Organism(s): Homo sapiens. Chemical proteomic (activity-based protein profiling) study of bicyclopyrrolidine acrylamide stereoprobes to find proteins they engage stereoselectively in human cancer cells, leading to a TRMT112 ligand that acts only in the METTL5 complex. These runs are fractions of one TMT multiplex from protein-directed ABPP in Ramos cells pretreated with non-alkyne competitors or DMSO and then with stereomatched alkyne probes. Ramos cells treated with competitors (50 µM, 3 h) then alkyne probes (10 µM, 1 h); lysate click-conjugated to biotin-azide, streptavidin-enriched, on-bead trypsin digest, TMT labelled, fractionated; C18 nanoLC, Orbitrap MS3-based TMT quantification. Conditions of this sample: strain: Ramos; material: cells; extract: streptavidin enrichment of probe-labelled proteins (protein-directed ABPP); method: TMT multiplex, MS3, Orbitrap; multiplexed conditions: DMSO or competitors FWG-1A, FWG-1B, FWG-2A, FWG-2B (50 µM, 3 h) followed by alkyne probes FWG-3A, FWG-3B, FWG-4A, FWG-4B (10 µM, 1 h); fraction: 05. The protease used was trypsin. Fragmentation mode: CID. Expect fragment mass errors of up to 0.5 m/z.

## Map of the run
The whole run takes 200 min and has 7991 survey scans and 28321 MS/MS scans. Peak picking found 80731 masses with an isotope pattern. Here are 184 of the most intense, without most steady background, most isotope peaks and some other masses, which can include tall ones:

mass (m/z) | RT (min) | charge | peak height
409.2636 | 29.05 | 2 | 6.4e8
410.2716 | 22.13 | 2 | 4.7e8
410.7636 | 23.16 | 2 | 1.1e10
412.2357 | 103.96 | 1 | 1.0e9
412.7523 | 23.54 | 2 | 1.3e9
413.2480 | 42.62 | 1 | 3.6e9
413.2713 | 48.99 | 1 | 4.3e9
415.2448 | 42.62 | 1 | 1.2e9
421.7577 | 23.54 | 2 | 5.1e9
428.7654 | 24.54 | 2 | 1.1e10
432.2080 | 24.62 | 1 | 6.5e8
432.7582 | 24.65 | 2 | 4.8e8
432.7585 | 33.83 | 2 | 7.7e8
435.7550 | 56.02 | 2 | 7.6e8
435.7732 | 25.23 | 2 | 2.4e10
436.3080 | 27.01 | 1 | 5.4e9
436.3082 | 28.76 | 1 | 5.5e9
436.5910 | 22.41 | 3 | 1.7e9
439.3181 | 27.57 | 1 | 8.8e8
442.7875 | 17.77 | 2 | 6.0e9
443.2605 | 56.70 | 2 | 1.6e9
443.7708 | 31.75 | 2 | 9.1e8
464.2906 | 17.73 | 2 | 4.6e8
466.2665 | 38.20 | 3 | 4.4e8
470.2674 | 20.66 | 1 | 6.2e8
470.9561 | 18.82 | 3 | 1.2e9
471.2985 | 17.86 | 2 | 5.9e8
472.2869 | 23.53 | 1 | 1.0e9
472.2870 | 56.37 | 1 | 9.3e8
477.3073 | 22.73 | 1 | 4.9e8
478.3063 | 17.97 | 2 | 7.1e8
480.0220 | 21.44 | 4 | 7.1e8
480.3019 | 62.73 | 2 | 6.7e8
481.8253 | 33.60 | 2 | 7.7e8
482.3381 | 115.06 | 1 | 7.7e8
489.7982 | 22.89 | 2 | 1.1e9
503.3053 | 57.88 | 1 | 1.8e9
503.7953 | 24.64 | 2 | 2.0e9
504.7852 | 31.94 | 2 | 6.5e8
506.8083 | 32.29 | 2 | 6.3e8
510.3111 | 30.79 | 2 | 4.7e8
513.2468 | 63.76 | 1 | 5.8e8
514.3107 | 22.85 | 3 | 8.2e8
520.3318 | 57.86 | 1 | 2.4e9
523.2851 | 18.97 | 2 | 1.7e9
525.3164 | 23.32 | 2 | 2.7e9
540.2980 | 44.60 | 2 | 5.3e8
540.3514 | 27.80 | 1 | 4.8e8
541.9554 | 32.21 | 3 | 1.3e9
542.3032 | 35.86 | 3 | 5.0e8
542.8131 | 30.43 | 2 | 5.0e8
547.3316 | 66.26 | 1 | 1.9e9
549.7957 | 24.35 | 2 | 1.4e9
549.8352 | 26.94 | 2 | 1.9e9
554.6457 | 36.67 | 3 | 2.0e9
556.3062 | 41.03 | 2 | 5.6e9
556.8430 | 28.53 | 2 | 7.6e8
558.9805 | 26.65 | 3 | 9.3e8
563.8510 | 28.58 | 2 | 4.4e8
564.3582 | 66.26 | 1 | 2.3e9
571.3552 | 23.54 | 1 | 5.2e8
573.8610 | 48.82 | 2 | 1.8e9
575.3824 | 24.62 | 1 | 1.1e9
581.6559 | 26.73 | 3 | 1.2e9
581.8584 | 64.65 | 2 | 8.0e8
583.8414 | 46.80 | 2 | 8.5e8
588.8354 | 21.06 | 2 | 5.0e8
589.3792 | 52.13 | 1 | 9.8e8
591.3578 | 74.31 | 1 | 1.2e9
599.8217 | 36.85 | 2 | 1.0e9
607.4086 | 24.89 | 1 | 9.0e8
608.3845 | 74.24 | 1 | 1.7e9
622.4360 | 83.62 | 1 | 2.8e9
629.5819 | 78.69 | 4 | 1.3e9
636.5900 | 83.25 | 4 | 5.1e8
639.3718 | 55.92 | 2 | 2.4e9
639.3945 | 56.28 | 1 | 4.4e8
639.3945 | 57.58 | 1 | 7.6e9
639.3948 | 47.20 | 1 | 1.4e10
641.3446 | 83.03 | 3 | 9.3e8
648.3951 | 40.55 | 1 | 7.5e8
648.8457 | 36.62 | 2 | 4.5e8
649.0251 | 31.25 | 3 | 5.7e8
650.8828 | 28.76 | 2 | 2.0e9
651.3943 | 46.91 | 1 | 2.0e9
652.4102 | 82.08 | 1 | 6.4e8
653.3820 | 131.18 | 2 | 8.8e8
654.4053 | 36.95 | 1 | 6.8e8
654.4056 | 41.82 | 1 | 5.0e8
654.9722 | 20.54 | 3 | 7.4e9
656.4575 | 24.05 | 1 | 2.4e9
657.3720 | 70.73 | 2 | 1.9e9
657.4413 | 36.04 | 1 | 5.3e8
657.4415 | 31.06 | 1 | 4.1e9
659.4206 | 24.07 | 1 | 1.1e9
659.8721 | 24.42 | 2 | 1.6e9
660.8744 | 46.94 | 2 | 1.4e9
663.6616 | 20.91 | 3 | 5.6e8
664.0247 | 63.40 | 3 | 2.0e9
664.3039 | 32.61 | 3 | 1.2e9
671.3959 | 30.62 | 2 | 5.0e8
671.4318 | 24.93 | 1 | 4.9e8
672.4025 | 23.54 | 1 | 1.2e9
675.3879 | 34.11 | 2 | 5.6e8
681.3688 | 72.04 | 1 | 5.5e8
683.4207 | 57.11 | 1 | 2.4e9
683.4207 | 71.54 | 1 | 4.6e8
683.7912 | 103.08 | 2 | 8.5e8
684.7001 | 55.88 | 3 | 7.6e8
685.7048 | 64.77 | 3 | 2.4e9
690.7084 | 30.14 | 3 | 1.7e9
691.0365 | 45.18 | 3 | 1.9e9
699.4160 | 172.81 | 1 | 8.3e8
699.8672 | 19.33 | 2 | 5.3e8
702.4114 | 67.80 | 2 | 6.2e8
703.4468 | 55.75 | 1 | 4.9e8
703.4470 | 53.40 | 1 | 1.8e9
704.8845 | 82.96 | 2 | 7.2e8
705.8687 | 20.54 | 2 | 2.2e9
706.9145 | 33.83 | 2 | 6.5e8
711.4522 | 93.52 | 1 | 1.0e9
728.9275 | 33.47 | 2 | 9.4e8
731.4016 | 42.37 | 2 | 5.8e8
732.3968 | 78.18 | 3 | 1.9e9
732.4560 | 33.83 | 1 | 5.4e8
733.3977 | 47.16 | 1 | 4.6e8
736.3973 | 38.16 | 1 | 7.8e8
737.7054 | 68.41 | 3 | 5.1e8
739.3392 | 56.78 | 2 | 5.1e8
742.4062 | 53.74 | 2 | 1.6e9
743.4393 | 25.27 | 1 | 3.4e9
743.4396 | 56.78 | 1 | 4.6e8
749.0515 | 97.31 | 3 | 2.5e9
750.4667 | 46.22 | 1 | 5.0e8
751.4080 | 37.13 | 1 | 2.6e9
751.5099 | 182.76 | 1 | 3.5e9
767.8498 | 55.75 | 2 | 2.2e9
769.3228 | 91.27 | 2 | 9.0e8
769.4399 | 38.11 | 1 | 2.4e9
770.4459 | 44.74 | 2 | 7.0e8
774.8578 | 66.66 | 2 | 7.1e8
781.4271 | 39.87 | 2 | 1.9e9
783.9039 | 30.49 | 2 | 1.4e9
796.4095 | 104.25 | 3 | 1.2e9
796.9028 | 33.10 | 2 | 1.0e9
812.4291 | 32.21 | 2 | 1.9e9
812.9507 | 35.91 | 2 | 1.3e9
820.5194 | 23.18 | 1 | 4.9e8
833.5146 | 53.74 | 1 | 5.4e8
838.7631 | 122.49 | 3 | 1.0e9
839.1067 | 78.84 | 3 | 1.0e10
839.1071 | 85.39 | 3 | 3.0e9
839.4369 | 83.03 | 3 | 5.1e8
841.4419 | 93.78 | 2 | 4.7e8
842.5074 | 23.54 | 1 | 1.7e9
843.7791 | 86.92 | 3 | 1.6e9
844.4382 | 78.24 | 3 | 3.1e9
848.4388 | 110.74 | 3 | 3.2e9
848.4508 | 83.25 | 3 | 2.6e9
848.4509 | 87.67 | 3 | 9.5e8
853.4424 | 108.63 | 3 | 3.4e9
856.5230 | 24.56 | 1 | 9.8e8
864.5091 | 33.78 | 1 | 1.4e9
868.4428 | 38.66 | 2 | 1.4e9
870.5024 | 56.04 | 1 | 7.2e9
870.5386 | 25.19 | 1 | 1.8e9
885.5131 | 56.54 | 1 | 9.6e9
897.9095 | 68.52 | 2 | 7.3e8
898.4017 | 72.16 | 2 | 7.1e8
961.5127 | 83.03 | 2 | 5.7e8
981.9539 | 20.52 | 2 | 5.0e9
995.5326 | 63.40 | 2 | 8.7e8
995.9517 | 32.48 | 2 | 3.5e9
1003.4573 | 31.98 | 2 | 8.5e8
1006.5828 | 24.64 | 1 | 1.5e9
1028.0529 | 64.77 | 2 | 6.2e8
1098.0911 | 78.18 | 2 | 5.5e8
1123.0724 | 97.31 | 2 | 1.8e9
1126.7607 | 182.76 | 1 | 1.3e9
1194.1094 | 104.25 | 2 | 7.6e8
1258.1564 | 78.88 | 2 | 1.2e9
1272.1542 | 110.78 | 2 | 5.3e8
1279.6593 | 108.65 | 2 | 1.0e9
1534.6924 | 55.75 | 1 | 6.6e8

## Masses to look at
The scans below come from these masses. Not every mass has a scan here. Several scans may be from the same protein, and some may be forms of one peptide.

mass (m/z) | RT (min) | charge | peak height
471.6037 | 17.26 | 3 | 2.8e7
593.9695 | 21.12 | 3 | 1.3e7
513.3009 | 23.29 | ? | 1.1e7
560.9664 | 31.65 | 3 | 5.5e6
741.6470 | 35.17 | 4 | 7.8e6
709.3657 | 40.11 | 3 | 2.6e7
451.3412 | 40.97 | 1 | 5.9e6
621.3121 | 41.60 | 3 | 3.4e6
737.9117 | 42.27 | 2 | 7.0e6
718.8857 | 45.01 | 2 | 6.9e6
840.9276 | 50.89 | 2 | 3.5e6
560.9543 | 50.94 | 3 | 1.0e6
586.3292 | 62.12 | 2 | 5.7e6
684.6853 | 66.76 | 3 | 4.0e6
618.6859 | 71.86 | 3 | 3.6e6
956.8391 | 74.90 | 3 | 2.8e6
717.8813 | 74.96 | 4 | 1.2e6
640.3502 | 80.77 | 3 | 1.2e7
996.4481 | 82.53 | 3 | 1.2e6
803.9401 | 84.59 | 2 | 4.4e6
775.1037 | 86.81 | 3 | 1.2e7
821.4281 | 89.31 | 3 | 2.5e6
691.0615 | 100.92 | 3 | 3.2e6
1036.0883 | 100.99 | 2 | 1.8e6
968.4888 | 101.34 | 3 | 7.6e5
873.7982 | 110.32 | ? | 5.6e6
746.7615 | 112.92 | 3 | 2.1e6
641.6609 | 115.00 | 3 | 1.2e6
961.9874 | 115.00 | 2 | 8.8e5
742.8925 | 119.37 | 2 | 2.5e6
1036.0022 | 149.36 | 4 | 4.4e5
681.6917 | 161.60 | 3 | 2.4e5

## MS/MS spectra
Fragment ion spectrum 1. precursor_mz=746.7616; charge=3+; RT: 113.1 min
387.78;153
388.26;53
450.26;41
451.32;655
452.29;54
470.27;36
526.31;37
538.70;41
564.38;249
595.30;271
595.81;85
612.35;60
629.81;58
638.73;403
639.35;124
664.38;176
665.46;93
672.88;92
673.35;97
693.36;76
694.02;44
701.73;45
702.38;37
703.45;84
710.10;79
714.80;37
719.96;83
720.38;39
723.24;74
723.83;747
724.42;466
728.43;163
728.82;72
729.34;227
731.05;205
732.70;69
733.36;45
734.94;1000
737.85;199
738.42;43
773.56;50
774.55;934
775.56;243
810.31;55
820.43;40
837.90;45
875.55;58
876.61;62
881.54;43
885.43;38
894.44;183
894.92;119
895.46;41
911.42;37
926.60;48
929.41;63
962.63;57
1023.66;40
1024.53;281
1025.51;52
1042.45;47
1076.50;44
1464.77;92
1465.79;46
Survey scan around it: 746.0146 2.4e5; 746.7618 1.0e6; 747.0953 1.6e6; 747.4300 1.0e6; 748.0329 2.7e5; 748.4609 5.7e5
What it could be:
- (+304.21)-DIAVEEDLSSTPLLK(+304.21): 0.99
From: Neutrophil cytosol factor 4 (NCF4, Q15080)
Interpreted peaks:
387.78 y(4)++
451.32 y(1)+
452.29 y(1)+ isotope
538.70 b(7)++
564.38 y(2)+
595.30 b(8)++
629.81 b(9)-H2O++
638.73 b(9)++
673.35 b(10)-H2O++
703.45 b(4)+
723.83 b(11)-H2O++
774.55 y(4)+
775.56 y(4)+ isotope
837.90 b(13)++
875.55 y(5)+
894.44 b(14)++
962.63 y(6)+
1076.50 b(7)+
1464.77 b(11)+
1465.79 b(11)+ isotope

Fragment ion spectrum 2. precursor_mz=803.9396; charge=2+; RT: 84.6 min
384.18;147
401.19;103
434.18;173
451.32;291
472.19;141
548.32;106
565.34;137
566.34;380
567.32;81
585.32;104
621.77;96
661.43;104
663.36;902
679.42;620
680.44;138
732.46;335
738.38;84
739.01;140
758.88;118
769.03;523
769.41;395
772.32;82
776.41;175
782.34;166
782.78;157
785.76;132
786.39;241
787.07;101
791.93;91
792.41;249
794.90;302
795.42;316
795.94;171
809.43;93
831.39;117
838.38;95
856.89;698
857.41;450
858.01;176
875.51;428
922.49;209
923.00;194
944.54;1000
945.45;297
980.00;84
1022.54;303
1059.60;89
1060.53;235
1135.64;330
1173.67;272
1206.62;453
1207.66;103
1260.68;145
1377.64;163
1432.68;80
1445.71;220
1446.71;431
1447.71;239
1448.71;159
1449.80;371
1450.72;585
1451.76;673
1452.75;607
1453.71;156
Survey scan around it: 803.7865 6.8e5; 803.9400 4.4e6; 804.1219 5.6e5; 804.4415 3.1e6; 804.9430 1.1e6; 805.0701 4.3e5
What it could be:
- (+304.21)-ENDLVFLAPER: 0.99
From: Probable helicase senataxin (SETX, Q7Z333)
Interpreted peaks:
384.18 y(3)-NH3+
401.19 y(3)+
434.18 b(1)+
472.19 y(4)+
548.32 b(2)+
585.32 y(5)+
663.36 b(3)+
732.46 y(6)+
776.41 b(4)+
795.42 precursor-H2O++
831.39 y(7)+
875.51 b(5)+
944.54 y(8)+
945.45 y(8)+ isotope
1022.54 b(6)+
1059.60 y(9)+
1135.64 b(7)+
1173.67 y(10)+
1206.62 b(8)+
1207.66 b(8)+ isotope
1432.68 b(10)+

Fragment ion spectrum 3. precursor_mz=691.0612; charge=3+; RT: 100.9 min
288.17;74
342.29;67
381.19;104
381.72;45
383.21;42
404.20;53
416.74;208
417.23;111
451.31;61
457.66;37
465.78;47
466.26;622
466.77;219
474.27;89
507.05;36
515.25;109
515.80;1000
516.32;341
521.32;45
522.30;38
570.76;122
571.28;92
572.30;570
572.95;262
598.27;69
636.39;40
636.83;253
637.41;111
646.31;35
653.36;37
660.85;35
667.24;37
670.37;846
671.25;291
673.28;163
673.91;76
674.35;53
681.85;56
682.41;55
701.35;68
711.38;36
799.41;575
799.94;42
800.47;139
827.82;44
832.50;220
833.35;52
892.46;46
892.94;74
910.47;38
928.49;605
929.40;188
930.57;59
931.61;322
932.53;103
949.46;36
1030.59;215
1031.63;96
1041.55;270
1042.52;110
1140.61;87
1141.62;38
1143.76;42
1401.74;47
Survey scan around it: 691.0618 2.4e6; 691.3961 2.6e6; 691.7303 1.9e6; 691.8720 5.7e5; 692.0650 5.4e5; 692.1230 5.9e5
What it could be:
- (+304.21)-VSVNGAVVLEEPVGELR: 0.99
From: Phosphoribosylformylglycinamidine synthase (PFAS, O15067)
Interpreted peaks:
288.17 y(2)+
381.19 b(5)++
404.20 b(1)+
416.74 b(6)++
417.23 y(3)+
466.26 b(7)++
474.27 y(4)+
515.80 b(8)++
521.32 y(9)++
570.76 y(10)++
572.30 b(9)++
636.83 b(10)++
653.36 y(6)-NH3+
670.37 y(6)+
671.25 y(6)+ isotope
701.35 b(11)++
799.41 y(7)+
832.50 b(6)+
833.35 b(6)+ isotope
892.46 b(15)++
910.47 y(8)-H2O+
928.49 y(8)+
929.40 y(8)+ isotope
931.61 b(7)+
932.53 b(7)+ isotope
1030.59 b(8)+
1031.63 b(8)+ isotope
1041.55 y(9)+
1042.52 y(9)+ isotope
1140.61 y(10)+
1141.62 y(10)+ isotope
1143.76 b(9)+
1401.74 b(11)+

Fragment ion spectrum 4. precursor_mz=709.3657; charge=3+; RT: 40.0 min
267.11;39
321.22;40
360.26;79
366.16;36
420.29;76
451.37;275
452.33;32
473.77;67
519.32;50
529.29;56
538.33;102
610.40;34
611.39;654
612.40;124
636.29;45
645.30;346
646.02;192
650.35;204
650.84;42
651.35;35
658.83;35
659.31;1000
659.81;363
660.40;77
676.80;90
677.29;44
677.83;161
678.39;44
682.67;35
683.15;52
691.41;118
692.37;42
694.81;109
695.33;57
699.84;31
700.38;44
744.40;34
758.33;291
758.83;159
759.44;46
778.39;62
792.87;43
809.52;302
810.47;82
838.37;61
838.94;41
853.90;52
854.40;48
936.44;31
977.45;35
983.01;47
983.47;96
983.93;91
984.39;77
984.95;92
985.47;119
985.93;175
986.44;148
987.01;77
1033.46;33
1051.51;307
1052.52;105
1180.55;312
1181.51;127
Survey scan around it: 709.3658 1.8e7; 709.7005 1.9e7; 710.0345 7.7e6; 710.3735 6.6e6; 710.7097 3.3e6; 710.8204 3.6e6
What it could be:
- (+304.21)-DVMQGTDEHVVC(+57.02)K(+304.21): 0.99
From: Immunoglobulin heavy constant mu (IGHM, P01871)
Interpreted peaks:
420.29 b(1)+
451.37 y(1)+
452.33 y(1)+ isotope
473.77 y(5)++
519.32 b(2)+
538.33 y(6)++
611.39 y(2)+
612.40 y(2)+ isotope
650.35 b(3)+
659.31 b(9)++
758.33 b(11)++
778.39 b(4)+
809.52 y(4)+
810.47 y(4)+ isotope
838.37 b(12)++
853.90 y(12)++
936.44 b(6)+
1033.46 b(7)-H2O+
1051.51 b(7)+
1052.52 b(7)+ isotope
1180.55 b(8)+
1181.51 b(8)+ isotope

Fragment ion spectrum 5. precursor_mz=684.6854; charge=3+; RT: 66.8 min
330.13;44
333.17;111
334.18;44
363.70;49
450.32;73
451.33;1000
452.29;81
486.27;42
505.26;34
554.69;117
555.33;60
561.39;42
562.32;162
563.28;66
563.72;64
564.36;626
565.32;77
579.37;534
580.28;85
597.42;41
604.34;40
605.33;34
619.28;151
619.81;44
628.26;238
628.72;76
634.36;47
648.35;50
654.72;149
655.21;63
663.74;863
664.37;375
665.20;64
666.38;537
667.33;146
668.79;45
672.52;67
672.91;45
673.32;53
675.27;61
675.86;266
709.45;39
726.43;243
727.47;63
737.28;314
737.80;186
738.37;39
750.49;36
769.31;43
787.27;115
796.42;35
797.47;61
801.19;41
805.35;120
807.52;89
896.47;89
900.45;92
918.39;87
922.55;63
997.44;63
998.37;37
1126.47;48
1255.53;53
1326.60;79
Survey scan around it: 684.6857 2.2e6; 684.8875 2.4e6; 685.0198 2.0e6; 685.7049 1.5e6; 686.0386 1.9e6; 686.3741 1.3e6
What it could be:
- (+304.21)-SIEDM(+15.99)TEEAFQK(+304.21): 0.99
From: Insulin-degrading enzyme (IDE, P14735)
Interpreted peaks:
363.70 y(3)++
451.33 y(1)+
452.29 y(1)+ isotope
505.26 b(2)+
554.69 b(7)-H2O++
561.39 y(2)-H2O+
562.32 y(2)-NH3+
563.28 y(2)-NH3+ isotope
579.37 y(2)+
580.28 y(2)+ isotope
619.28 b(8)-H2O++
628.26 b(8)++
634.36 b(3)+
654.72 b(9)-H2O++
663.74 b(9)++
709.45 y(3)-NH3+
726.43 y(3)+
727.47 y(3)+ isotope
737.28 b(10)++
797.47 y(4)+
896.47 b(5)+
997.44 b(6)+
998.37 b(6)+ isotope
1126.47 b(7)+
1255.53 b(8)+
1326.60 b(9)+

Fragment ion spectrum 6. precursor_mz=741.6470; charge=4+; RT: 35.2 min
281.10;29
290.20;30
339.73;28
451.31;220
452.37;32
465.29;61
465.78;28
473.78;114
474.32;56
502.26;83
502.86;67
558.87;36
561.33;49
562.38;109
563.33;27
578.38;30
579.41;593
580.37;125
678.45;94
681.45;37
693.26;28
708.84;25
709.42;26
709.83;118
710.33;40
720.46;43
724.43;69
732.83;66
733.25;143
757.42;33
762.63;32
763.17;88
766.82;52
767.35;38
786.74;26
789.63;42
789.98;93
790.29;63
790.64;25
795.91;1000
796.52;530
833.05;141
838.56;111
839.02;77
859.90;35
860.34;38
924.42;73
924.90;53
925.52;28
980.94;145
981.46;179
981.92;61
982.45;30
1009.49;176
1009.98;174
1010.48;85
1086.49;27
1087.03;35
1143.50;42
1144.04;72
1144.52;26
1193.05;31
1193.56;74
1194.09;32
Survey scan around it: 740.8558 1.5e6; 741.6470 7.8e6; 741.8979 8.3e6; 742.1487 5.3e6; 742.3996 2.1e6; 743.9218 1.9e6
What it could be:
- VLQHYQESDK(+304.21)GEELGPGNVQK(+304.21): 0.99
From: Mitochondrial carrier homolog 2 (MTCH2, Q9Y6C9)
Interpreted peaks:
451.31 y(1)+
452.37 y(1)+ isotope
473.78 y(6)++
502.26 y(7)++
561.33 y(2)-H2O+
562.38 y(2)-NH3+
563.33 y(2)-NH3+ isotope
579.41 y(2)+
580.37 y(2)+ isotope
678.45 y(3)+
763.17 b(18)+++
795.91 b(11)++ or b(19)+++
838.56 b(20)+++
859.90 b(12)++
980.94 b(14)++
1009.49 b(15)++

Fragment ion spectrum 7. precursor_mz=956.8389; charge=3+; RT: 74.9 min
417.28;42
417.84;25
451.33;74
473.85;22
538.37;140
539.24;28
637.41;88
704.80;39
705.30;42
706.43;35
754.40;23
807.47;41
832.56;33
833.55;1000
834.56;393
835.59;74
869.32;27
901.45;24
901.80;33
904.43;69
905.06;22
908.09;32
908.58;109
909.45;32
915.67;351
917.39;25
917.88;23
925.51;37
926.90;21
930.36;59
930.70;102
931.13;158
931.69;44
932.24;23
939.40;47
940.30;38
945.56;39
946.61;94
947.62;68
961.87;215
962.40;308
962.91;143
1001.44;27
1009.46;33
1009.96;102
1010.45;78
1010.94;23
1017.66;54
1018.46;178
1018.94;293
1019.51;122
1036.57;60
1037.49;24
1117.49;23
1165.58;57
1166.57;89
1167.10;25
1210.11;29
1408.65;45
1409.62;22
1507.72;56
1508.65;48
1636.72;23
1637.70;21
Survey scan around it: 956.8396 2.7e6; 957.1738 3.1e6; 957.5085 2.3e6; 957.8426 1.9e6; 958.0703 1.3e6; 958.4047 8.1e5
What it could be:
- (+304.21)-GSEQTTGAENEVETNALPVVSK(+304.21): 0.99
From: Claspin (CLSPN, Q9HAW4)
Interpreted peaks:
417.28 y(5)++
451.33 y(1)+
473.85 y(6)++
538.37 y(2)+
539.24 y(2)+ isotope
637.41 y(3)+
704.80 b(11)++
754.40 b(12)++
807.47 b(5)+
833.55 y(5)+
834.56 y(5)+ isotope
908.58 b(6)+ or y(14)-NH3++
946.61 y(6)+
947.62 y(6)+ isotope
962.40 b(16)++
1009.46 b(17)-H2O++
1017.66 y(7)+
1018.94 b(17)++
1036.57 b(8)+
1037.49 b(8)+ isotope
1165.58 b(9)+
1166.57 b(20)++
1408.65 b(11)+
1409.62 b(11)+ isotope
1507.72 b(12)+
1508.65 b(12)+ isotope
1636.72 b(13)+
1637.70 b(13)+ isotope

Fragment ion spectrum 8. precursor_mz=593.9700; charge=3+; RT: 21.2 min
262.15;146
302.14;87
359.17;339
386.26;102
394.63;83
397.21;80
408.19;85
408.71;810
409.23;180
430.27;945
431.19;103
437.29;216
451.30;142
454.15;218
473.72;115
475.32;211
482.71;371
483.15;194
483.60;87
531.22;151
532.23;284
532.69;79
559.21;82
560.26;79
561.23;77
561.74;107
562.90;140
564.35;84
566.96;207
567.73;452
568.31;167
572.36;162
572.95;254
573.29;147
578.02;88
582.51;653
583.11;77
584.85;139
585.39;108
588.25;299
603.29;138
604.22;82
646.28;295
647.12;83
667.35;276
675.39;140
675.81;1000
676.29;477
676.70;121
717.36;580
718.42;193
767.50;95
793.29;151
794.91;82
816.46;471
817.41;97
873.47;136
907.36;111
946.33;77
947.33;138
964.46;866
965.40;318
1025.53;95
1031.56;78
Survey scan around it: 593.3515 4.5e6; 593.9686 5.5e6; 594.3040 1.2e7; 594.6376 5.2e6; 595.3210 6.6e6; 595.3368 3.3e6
What it could be:
- (+304.21)-AVQNVGNM(+15.99)DTPASR: 0.99
From: Ras GTPase-activating protein 4 (RASA4, O43374) (or a close relative)
Interpreted peaks:
262.15 y(2)+
359.17 b(4)++
397.21 y(7)++
408.71 b(5)++
430.27 y(4)+
431.19 y(4)+ isotope
454.15 y(8)++
475.32 b(2)+
482.71 y(9)++
531.22 y(5)+
532.23 y(10)++
567.73 b(8)++
585.39 b(3)-H2O+
588.25 precursor-H2O+++
603.29 b(3)+
646.28 y(6)+
647.12 y(6)+ isotope
675.81 b(10)++
717.36 b(4)+
718.42 b(4)+ isotope
793.29 y(7)+
816.46 b(5)+
817.41 b(5)+ isotope
873.47 b(6)+
907.36 y(8)+
946.33 y(9)-H2O+
947.33 y(9)-NH3+
964.46 y(9)+
965.40 y(9)+ isotope

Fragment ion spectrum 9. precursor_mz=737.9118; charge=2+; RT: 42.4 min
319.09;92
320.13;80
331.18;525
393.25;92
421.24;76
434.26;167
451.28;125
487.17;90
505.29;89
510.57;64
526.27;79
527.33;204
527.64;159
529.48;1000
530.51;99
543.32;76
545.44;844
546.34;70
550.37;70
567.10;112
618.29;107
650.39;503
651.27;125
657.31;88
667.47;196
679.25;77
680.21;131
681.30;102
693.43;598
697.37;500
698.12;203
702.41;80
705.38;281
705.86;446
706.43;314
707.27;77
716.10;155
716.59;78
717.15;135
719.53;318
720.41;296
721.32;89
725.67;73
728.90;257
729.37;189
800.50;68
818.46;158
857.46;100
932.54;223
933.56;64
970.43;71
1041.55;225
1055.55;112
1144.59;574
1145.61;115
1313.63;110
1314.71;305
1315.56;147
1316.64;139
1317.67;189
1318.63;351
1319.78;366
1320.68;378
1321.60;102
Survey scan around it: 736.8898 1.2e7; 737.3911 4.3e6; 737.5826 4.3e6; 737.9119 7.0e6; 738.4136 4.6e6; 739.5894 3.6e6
What it could be:
- (+304.21)-EALTVNPDGVR: 0.99
From: Tetratricopeptide repeat protein 7A (TTC7A, Q9ULT0)
Interpreted peaks:
331.18 y(3)+
434.26 b(1)+
505.29 b(2)+
526.27 y(5)-NH3+
543.32 y(5)+
618.29 b(3)+
657.31 y(6)+
702.41 b(4)-NH3+
719.53 b(4)+
728.90 precursor-H2O++
800.50 b(5)-H2O+
818.46 b(5)+
857.46 y(8)+
932.54 b(6)+
933.56 b(6)+ isotope
970.43 y(9)+
1041.55 y(10)+
1144.59 b(8)+
1145.61 b(8)+ isotope

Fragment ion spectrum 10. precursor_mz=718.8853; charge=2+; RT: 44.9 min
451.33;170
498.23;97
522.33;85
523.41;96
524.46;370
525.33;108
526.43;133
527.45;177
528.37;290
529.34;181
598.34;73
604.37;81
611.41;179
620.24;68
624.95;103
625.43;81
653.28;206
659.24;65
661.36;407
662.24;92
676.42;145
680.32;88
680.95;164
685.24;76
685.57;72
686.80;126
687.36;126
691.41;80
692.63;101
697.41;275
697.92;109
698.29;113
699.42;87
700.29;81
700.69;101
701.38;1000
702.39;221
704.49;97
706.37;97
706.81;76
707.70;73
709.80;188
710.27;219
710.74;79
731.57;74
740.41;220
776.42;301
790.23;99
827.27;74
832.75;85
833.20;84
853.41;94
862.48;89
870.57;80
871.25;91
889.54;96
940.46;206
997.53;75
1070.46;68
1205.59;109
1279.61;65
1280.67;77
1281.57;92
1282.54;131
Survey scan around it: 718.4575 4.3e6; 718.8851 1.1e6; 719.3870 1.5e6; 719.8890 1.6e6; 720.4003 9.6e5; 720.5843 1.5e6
What it could be:
- (+304.21)-GSLVDIGSGDGR: 0.90
From: ATP synthase subunit C lysine N-methyltransferase (ATPSCKMT, Q6P4H8)
Interpreted peaks:
661.36 b(4)+ or y(7)+
709.80 precursor-H2O++
776.42 b(5)+ or y(8)+
889.54 b(6)+
1205.59 b(10)+

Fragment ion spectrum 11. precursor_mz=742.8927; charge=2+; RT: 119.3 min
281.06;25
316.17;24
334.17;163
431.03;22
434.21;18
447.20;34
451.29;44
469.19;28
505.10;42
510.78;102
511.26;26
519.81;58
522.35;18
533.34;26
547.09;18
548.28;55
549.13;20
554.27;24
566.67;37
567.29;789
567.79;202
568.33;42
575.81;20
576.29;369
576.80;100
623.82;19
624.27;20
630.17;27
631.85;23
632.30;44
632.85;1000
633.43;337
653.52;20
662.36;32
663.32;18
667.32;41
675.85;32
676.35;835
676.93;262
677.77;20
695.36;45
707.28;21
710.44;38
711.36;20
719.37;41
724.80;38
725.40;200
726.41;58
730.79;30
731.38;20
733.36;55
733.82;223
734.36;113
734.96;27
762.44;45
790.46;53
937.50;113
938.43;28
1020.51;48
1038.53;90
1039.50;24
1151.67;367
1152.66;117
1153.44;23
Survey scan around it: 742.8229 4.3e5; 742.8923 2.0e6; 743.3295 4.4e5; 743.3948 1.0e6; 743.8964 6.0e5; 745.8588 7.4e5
What it could be:
- (+304.21)-EVGEAFTILSD: 0.99
From: DnaJ homolog subfamily C member 7 (DNAJC7, Q99615)
Interpreted peaks:
316.17 y(3)-H2O+
334.17 y(3)+
447.20 y(4)+
533.34 b(2)+
548.28 y(5)+
549.13 y(5)+ isotope
695.36 y(6)+
719.37 b(4)+
733.82 precursor-H2O++
762.44 a(5)+
790.46 b(5)+
937.50 b(6)+
938.43 b(6)+ isotope
1020.51 b(7)-H2O+
1038.53 b(7)+
1039.50 b(7)+ isotope
1151.67 b(8)+
1152.66 b(8)+ isotope

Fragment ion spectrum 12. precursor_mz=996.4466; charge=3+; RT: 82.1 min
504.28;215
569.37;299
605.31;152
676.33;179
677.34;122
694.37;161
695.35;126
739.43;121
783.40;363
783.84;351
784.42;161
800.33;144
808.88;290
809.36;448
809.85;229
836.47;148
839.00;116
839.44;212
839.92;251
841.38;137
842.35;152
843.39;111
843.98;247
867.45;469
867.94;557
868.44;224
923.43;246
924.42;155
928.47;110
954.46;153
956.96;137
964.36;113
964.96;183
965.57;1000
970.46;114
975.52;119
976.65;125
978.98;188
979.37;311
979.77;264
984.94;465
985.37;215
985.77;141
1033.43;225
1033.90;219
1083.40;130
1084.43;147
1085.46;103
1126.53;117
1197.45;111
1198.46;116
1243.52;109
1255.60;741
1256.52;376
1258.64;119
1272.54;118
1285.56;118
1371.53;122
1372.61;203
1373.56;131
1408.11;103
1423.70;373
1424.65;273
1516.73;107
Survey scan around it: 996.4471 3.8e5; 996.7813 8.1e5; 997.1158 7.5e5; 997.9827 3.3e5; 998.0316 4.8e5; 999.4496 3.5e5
What it could be:
- (+304.21)-ELFFSDQTDQTSSNC(+57.02)SC(+57.02)ATSELR: 0.90
From: PAS domain-containing serine/threonine-protein kinase (PASK, Q96RG2)
Interpreted peaks:
504.28 y(4)+
605.31 y(5)+
676.33 y(6)+
694.37 b(3)+
809.36 b(11)++
836.47 y(7)+
841.38 b(4)+
923.43 y(8)+
924.42 y(8)+ isotope
928.47 b(5)+
1033.43 b(15)++
1083.40 y(9)+
1197.45 y(10)+
1255.60 b(8)-NH3+
1256.52 b(8)-NH3+ isotope
1272.54 b(8)+
1371.53 y(12)+

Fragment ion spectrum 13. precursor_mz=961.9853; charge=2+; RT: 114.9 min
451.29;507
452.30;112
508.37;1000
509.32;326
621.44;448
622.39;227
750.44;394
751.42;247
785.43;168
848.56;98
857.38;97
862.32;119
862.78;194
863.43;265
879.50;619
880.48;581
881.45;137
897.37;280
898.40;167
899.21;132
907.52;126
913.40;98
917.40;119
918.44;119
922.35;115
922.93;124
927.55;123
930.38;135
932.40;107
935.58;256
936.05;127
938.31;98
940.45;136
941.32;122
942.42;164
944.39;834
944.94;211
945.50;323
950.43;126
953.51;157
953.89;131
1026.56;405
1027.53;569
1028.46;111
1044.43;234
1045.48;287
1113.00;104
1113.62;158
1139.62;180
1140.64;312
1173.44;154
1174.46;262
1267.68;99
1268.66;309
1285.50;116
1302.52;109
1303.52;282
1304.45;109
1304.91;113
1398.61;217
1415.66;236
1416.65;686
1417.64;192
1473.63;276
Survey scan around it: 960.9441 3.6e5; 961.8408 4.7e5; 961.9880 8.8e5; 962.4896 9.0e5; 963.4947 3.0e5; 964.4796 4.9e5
What it could be:
- FTDEYQLFEELGK(+304.21): 0.99
From: Isoform Delta 12 of Calcium/calmodulin-dependent protein kinase type II subunit delta (CAMK2D, Q13557-12) (or a close relative)
Interpreted peaks:
451.29 y(1)+
452.30 y(1)+ isotope
508.37 y(2)+
509.32 y(2)+ isotope
621.44 y(3)+
622.39 y(3)+ isotope
750.44 y(4)+
751.42 y(4)+ isotope
879.50 y(5)+
897.37 b(7)+
898.40 b(7)+ isotope
1026.56 y(6)+
1044.43 b(8)+
1139.62 y(7)+
1173.44 b(9)+
1267.68 y(8)+
1285.50 b(10)-NH3+
1302.52 b(10)+
1398.61 b(11)-NH3+
1415.66 b(11)+

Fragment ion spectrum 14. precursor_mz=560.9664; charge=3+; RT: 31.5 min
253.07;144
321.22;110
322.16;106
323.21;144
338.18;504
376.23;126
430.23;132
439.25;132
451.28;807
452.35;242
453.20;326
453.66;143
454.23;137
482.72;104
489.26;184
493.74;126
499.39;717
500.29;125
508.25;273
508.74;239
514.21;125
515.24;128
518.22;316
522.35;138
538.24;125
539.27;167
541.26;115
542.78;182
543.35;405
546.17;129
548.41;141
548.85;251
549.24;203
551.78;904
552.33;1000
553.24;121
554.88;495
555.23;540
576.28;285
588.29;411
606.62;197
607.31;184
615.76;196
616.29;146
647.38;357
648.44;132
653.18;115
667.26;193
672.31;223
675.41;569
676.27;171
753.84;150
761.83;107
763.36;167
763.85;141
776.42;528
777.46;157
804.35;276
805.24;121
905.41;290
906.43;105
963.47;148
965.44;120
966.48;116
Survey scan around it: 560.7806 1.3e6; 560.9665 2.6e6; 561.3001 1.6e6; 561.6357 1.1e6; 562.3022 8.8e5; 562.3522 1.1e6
What it could be:
- (+304.21)-ALSAETESHIYR: 0.99
From: Transmembrane reductase CYB561D2 (CYB561D2, O14569)
Interpreted peaks:
338.18 y(2)+
376.23 b(1)+
439.25 b(6)++
451.28 y(3)+
452.35 y(3)+ isotope
453.20 y(7)++
489.26 b(2)+
518.22 y(8)++
555.23 precursor-H2O+++
576.28 b(3)+
588.29 y(4)+
615.76 b(9)++
647.38 b(4)+
648.44 b(4)+ isotope
672.31 b(10)++
675.41 y(5)+
676.27 y(5)+ isotope
753.84 b(11)++
776.42 b(5)+
777.46 b(5)+ isotope
804.35 y(6)+
805.24 y(6)+ isotope
905.41 y(7)+
906.43 y(7)+ isotope

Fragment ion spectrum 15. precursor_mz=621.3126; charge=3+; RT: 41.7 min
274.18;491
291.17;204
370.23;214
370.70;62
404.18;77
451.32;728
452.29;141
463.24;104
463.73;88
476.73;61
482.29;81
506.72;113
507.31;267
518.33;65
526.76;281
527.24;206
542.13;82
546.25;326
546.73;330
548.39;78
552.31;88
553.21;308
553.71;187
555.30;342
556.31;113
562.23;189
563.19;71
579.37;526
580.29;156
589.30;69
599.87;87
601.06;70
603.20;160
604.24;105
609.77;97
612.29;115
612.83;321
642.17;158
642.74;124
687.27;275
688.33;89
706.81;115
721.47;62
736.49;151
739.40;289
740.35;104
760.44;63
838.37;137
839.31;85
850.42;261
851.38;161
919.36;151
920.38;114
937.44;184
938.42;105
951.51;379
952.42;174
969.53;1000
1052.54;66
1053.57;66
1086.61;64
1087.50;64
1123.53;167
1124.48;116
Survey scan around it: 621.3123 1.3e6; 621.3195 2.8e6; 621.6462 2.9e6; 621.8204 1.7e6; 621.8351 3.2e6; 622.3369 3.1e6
What it could be:
- (+304.21)-ETDAESWC(+57.02)QK(+304.21): 0.99
From: tRNA-splicing endonuclease subunit Sen54 (TSEN54, Q7Z6J9)
Interpreted peaks:
370.23 y(3)++
451.32 y(1)+
452.29 y(1)+ isotope
463.24 y(4)++
506.72 y(5)++
507.31 a(2)+
553.21 b(7)-H2O++
562.23 b(7)++ or y(6)-H2O++
579.37 y(2)+
580.29 y(2)+ isotope
642.74 b(8)++
739.40 y(3)+
740.35 y(3)+ isotope
850.42 b(5)+
851.38 b(5)+ isotope
937.44 b(6)+
938.42 b(6)+ isotope
1123.53 b(7)+
1124.48 b(7)+ isotope

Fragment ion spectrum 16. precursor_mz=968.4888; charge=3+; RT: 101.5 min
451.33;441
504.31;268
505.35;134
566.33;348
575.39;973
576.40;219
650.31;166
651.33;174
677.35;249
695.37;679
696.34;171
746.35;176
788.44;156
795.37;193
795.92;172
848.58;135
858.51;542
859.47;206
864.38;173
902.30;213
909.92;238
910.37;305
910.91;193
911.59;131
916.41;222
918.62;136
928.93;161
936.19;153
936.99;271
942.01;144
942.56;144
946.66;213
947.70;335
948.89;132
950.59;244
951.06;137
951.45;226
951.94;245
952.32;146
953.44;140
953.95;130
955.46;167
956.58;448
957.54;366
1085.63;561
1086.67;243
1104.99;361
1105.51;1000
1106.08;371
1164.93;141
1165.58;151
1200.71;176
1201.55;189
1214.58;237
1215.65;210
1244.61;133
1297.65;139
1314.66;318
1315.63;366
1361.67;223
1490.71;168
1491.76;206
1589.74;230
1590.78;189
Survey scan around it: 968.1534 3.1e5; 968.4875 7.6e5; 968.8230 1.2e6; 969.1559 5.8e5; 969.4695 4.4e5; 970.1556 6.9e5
What it could be:
- (+304.21)-AQAPGNLEEFEVNDLNYEDK(+304.21): 0.99
From: Separin (ESPL1, Q14674)
Interpreted peaks:
451.33 y(1)+
504.31 b(2)+
566.33 y(2)+
575.39 b(3)+
576.40 b(3)+ isotope
677.35 y(3)-H2O+
695.37 y(3)+
696.34 y(3)+ isotope
746.35 b(11)++
795.37 b(12)++
858.51 y(4)+
859.47 y(4)+ isotope
909.92 y(12)++ or b(14)++
955.46 y(5)-NH3+
956.58 b(7)+
1085.63 y(6)+ or b(8)+
1105.51 b(17)++
1164.93 y(17)++
1200.71 y(7)+ or y(18)++
1214.58 b(9)+
1215.65 b(9)+ isotope
1297.65 y(8)-NH3+
1314.66 y(8)+
1361.67 b(10)+
1490.71 b(11)+
1589.74 b(12)+
1590.78 b(12)+ isotope

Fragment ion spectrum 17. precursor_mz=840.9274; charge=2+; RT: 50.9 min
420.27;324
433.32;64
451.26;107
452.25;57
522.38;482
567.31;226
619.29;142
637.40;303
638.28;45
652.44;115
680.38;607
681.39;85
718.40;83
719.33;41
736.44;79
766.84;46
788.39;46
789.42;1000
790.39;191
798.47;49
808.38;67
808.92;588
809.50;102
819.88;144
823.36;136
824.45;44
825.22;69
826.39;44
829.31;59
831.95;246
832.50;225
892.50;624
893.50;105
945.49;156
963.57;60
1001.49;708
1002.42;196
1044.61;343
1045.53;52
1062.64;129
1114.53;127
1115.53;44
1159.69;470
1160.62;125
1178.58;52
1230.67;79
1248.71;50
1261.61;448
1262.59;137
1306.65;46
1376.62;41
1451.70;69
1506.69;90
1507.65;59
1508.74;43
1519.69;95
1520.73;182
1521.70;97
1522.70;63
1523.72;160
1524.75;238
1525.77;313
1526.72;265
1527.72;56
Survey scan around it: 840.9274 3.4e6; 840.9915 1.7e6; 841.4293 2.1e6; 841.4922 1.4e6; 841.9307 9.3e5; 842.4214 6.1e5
What it could be:
- (+304.21)-DFLPDGSAAQAER: 0.99
From: tRNA-splicing endonuclease subunit Sen54 (TSEN54, Q7Z6J9)
Interpreted peaks:
420.27 b(1)+
567.31 b(2)+
652.44 a(3)+
680.38 b(3)+
681.39 b(3)+ isotope
789.42 y(8)+
790.39 y(8)+ isotope
831.95 precursor-H2O++
892.50 b(5)+
893.50 b(5)+ isotope
1001.49 y(10)+
1002.42 y(10)+ isotope
1114.53 y(11)+
1115.53 y(11)+ isotope
1178.58 b(9)+
1261.61 y(12)+
1262.59 y(12)+ isotope
1306.65 b(10)+
1506.69 b(12)+
1507.65 b(12)+ isotope

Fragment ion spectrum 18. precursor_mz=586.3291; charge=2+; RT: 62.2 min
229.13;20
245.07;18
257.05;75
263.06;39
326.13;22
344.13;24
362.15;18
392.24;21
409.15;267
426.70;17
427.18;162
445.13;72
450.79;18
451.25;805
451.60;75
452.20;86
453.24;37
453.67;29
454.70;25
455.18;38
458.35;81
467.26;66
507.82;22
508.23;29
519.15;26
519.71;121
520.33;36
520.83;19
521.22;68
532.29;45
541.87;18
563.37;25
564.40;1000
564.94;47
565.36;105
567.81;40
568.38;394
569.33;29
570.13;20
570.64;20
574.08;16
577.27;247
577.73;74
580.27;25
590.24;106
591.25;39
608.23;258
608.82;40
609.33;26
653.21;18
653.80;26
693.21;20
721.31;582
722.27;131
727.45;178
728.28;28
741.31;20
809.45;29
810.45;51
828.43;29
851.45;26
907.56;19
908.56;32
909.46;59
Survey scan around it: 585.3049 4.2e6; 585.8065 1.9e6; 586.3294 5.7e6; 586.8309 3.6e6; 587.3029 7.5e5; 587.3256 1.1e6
What it could be:
- LDDTYIK(+304.21): 0.95
From: DnaJ homolog subfamily C member 7 (DNAJC7, Q99615)
Interpreted peaks:
229.13 b(2)+
326.13 b(3)-H2O+
344.13 b(3)+
427.18 b(4)-H2O+
445.13 b(4)+
451.25 y(1)+
564.40 y(2)+
577.27 precursor-H2O++
580.27 a(5)+
590.24 b(5)-H2O+
591.25 b(5)-H2O+ isotope
608.23 b(5)+
721.31 b(6)+
722.27 b(6)+ isotope
727.45 y(3)+
728.28 y(3)+ isotope
810.45 y(4)-H2O+
828.43 y(4)+

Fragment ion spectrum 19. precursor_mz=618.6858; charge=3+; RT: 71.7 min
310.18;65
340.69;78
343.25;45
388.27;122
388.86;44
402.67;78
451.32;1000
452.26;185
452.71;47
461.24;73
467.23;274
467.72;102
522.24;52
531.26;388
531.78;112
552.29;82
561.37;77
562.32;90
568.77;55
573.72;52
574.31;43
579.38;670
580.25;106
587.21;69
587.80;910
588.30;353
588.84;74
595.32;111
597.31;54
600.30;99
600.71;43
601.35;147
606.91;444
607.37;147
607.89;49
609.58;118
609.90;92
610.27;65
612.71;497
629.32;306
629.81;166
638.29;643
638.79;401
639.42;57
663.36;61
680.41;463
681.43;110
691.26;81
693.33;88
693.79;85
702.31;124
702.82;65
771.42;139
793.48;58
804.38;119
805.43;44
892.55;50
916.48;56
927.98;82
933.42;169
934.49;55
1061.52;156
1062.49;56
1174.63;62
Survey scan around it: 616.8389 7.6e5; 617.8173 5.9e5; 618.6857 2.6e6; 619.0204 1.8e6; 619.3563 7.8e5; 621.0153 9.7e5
What it could be:
- (+304.21)-EQELEQLTQK(+304.21): 0.99
From: EF-hand calcium-binding domain-containing protein 4B (CRACR2A, Q9BSW2)
Interpreted peaks:
340.69 y(3)++
451.32 y(1)+
452.26 y(1)+ isotope
461.24 y(5)++
467.23 b(5)++
522.24 b(6)-H2O++
531.26 b(6)++
561.37 y(2)-H2O+
562.32 b(2)+
579.38 y(2)+
580.25 y(2)+ isotope
587.80 b(7)++
612.71 precursor-H2O+++
629.32 b(8)-H2O++
638.29 b(8)++
680.41 y(3)+
681.43 y(3)+ isotope
691.26 b(3)+
693.33 b(9)-H2O++
702.31 b(9)++
793.48 y(4)+
804.38 b(4)+
805.43 b(4)+ isotope
916.48 b(5)-NH3+
933.42 b(5)+
934.49 b(5)+ isotope
1061.52 b(6)+
1062.49 b(6)+ isotope
1174.63 b(7)+

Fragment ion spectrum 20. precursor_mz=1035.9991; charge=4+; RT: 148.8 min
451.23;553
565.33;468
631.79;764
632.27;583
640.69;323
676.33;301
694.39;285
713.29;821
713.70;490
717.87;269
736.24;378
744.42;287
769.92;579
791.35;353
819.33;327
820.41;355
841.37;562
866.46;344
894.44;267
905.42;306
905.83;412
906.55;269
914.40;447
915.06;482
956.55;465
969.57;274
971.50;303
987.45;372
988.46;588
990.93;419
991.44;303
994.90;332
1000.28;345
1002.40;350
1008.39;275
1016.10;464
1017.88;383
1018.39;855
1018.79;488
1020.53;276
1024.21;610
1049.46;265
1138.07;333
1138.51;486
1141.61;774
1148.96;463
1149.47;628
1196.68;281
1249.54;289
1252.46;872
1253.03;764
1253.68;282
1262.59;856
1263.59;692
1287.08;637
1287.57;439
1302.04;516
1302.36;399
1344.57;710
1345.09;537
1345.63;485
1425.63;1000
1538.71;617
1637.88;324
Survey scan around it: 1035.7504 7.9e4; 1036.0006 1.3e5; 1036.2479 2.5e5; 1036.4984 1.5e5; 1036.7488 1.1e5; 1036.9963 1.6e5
What it could be:
- (+304.21)-AEIGDDDELYIVDNNGEM(+15.99)PLFDITGQDFENK(+304.21): 0.99
From: Probable helicase senataxin (SETX, Q7Z333)
Interpreted peaks:
451.23 y(1)+
565.33 y(2)+
694.39 y(3)+
841.37 y(4)+
905.42 b(6)+
956.55 y(5)+
990.93 b(15)++
1002.40 b(7)-H2O+
1020.53 b(7)+
1138.51 y(17)++
1141.61 y(7)+
1149.47 b(8)+
1252.46 y(19)++
1262.59 b(9)+ or b(20)++
1302.04 y(20)++
1425.63 b(10)+
1538.71 b(11)+
1637.88 b(12)+

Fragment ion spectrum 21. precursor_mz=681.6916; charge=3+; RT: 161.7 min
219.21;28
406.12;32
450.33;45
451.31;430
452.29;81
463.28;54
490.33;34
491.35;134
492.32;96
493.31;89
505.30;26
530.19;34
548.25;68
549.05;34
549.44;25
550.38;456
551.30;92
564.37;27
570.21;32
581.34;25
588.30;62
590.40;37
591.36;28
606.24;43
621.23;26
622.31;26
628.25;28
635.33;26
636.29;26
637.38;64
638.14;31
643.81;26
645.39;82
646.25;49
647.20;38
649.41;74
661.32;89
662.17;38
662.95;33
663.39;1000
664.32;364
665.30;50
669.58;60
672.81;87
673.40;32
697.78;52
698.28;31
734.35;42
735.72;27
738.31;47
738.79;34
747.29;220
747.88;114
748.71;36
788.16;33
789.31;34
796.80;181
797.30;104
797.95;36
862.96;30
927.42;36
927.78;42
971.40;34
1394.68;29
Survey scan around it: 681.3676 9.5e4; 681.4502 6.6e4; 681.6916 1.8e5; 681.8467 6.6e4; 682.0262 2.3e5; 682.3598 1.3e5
What it could be:
- (+42.01)-M(+15.99)ETQLQSIFEEVVK(+304.21): 0.99
From: Mediator of RNA polymerase II transcription subunit 23 (MED23, Q9ULK4)
Interpreted peaks:
451.31 y(1)+
452.29 y(1)+ isotope
530.19 b(4)-H2O+
548.25 b(4)+
550.38 y(2)+
551.30 y(2)+ isotope
649.41 y(3)+
661.32 b(5)+
662.17 b(5)+ isotope
697.78 b(11)++
738.31 b(12)-H2O++
747.29 b(12)++
789.31 b(6)+
796.80 b(13)++
862.96 y(12)++
927.42 y(13)++
971.40 b(8)-H2O+
1394.68 b(11)+

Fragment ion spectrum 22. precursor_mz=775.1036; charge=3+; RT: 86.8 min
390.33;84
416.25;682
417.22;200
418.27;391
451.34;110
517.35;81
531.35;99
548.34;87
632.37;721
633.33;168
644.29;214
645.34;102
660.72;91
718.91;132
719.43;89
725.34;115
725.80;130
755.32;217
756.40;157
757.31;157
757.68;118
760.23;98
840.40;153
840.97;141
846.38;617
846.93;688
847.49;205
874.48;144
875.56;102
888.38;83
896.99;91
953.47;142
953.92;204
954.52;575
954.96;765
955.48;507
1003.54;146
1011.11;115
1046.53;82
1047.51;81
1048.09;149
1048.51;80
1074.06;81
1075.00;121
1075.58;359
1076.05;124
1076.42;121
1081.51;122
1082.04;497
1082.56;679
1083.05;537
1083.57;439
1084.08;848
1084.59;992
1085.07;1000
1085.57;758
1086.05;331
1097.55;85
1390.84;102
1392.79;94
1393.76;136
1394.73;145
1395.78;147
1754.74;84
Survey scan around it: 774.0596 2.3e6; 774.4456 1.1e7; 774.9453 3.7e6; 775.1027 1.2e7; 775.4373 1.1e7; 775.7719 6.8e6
What it could be:
- (+304.21)-LVDIEEK(+304.21)DELDLQR: 0.99
From: Ras GTPase-activating protein 4 (RASA4, O43374) (or a close relative)
Interpreted peaks:
390.33 a(1)+
416.25 y(3)+
417.22 y(3)+ isotope
418.27 b(1)+
517.35 b(2)+
531.35 y(4)+
632.37 b(3)+
633.33 b(3)+ isotope
644.29 y(5)+
645.34 y(5)+ isotope
660.72 y(8)++
718.91 b(7)++
725.80 y(9)++
755.32 y(6)-H2O+
840.40 b(9)++
846.93 y(11)++
874.48 b(5)+
875.56 b(5)+ isotope
888.38 y(7)+
896.99 b(10)++
953.92 y(13)++
954.96 b(11)++
1003.54 b(6)+
1011.11 b(12)++
1075.58 b(13)++

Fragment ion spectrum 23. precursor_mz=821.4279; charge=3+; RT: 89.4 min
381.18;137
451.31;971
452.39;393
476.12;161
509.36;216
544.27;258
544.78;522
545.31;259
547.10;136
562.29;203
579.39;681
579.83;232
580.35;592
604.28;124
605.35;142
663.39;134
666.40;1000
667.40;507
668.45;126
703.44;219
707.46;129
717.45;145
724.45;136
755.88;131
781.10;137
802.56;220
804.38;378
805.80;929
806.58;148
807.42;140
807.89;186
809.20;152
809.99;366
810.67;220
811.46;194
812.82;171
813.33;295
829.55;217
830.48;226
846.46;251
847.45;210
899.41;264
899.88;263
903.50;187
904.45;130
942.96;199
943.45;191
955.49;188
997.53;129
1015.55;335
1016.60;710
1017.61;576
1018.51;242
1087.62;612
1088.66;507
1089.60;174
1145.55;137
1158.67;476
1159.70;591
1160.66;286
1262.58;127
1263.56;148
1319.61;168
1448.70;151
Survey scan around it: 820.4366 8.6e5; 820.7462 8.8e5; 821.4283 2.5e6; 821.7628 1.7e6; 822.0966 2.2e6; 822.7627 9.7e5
What it could be:
- (+304.21)-AVELEGLAAC(+57.02)EGEYSQK(+304.21): 0.99
From: PAS domain-containing serine/threonine-protein kinase (PASK, Q96RG2)
Interpreted peaks:
451.31 y(1)+
452.39 y(1)+ isotope
544.78 b(8)++
579.39 y(2)+
579.83 b(9)++
604.28 b(3)+
666.40 y(3)+
667.40 y(3)+ isotope
717.45 b(4)+
809.20 y(12)++
829.55 y(4)+
846.46 b(5)+
899.41 b(14)++
903.50 b(6)+
904.45 b(6)+ isotope
997.53 y(6)-H2O+ or b(16)-H2O++
1015.55 y(6)+
1016.60 b(7)+
1017.61 b(7)+ isotope
1087.62 b(8)+
1088.66 b(8)+ isotope
1158.67 b(9)+

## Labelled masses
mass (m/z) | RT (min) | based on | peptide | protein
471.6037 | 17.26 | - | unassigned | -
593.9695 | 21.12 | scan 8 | (+304.21)-AVQNVGNM(+15.99)DTPASR | RASA4 (or a close relative)
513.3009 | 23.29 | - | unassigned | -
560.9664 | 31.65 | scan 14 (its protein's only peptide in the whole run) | (+304.21)-ALSAETESHIYR | CYB561D2 (rests on one peptide)
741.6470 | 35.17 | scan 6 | VLQHYQESDK(+304.21)GEELGPGNVQK(+304.21) | MTCH2
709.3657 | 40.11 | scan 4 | (+304.21)-DVMQGTDEHVVC(+57.02)K(+304.21) | IGHM
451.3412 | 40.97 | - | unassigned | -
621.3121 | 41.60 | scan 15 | (+304.21)-ETDAESWC(+57.02)QK(+304.21) | TSEN54
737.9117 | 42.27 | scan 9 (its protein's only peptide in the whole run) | (+304.21)-EALTVNPDGVR | TTC7A (rests on one peptide)
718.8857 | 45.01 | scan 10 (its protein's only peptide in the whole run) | (+304.21)-GSLVDIGSGDGR | ATPSCKMT (rests on one peptide)
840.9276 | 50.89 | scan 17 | (+304.21)-DFLPDGSAAQAER | TSEN54
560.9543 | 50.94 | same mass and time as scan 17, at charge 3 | (+304.21)-DFLPDGSAAQAER | TSEN54
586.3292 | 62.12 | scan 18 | LDDTYIK(+304.21) | DNAJC7
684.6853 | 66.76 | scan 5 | (+304.21)-SIEDM(+15.99)TEEAFQK(+304.21) | IDE
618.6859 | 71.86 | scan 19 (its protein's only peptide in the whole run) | (+304.21)-EQELEQLTQK(+304.21) | CRACR2A (rests on one peptide)
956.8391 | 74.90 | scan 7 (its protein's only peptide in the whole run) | (+304.21)-GSEQTTGAENEVETNALPVVSK(+304.21) | CLSPN (rests on one peptide)
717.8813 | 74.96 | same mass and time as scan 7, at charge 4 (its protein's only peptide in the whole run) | (+304.21)-GSEQTTGAENEVETNALPVVSK(+304.21) | CLSPN (rests on one peptide)
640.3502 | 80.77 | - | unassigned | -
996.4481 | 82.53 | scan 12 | (+304.21)-ELFFSDQTDQTSSNC(+57.02)SC(+57.02)ATSELR | PASK
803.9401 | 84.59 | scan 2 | (+304.21)-ENDLVFLAPER | SETX
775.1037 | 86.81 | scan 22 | (+304.21)-LVDIEEK(+304.21)DELDLQR | RASA4 (or a close relative)
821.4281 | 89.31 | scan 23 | (+304.21)-AVELEGLAAC(+57.02)EGEYSQK(+304.21) | PASK
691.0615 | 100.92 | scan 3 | (+304.21)-VSVNGAVVLEEPVGELR | PFAS
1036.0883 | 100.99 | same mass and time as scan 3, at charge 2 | (+304.21)-VSVNGAVVLEEPVGELR | PFAS
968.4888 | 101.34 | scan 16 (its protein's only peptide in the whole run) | (+304.21)-AQAPGNLEEFEVNDLNYEDK(+304.21) | ESPL1 (rests on one peptide)
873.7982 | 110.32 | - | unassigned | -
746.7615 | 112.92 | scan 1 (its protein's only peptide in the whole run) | (+304.21)-DIAVEEDLSSTPLLK(+304.21) | NCF4 (rests on one peptide)
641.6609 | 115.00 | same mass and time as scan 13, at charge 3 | FTDEYQLFEELGK(+304.21) | CAMK2D (or a close relative)
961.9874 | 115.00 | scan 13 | FTDEYQLFEELGK(+304.21) | CAMK2D (or a close relative)
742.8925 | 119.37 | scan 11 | (+304.21)-EVGEAFTILSD | DNAJC7
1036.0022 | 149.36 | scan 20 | (+304.21)-AEIGDDDELYIVDNNGEM(+15.99)PLFDITGQDFENK(+304.21) | SETX
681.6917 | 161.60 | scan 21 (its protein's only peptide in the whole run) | (+42.01)-M(+15.99)ETQLQSIFEEVVK(+304.21) | MED23 (rests on one peptide)

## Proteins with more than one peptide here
- Scans 2 and 20: 2 peptides of Probable helicase senataxin (SETX, Q7Z333). These scans cover residues 79-109 and 1807-1817 of its 2677 residues.
- Scans 8 and 22: 2 peptides of Ras GTPase-activating protein 4 (RASA4, O43374). These scans cover residues 506-519 and 546-559 of its 803 residues. Each could also come from a close relative.
- Scans 11 and 18: 2 peptides of DnaJ homolog subfamily C member 7 (DNAJC7, Q99615). These scans cover residues 323-329 and 430-440 of its 494 residues.
- Scans 12 and 23: 2 peptides of PAS domain-containing serine/threonine-protein kinase (PASK, Q96RG2). These scans cover residues 745-767 and 982-998 of its 1323 residues.
- Scans 15 and 17: 2 peptides of tRNA-splicing endonuclease subunit Sen54 (TSEN54, Q7Z6J9). These scans cover residues 42-54 and 331-340 of its 526 residues.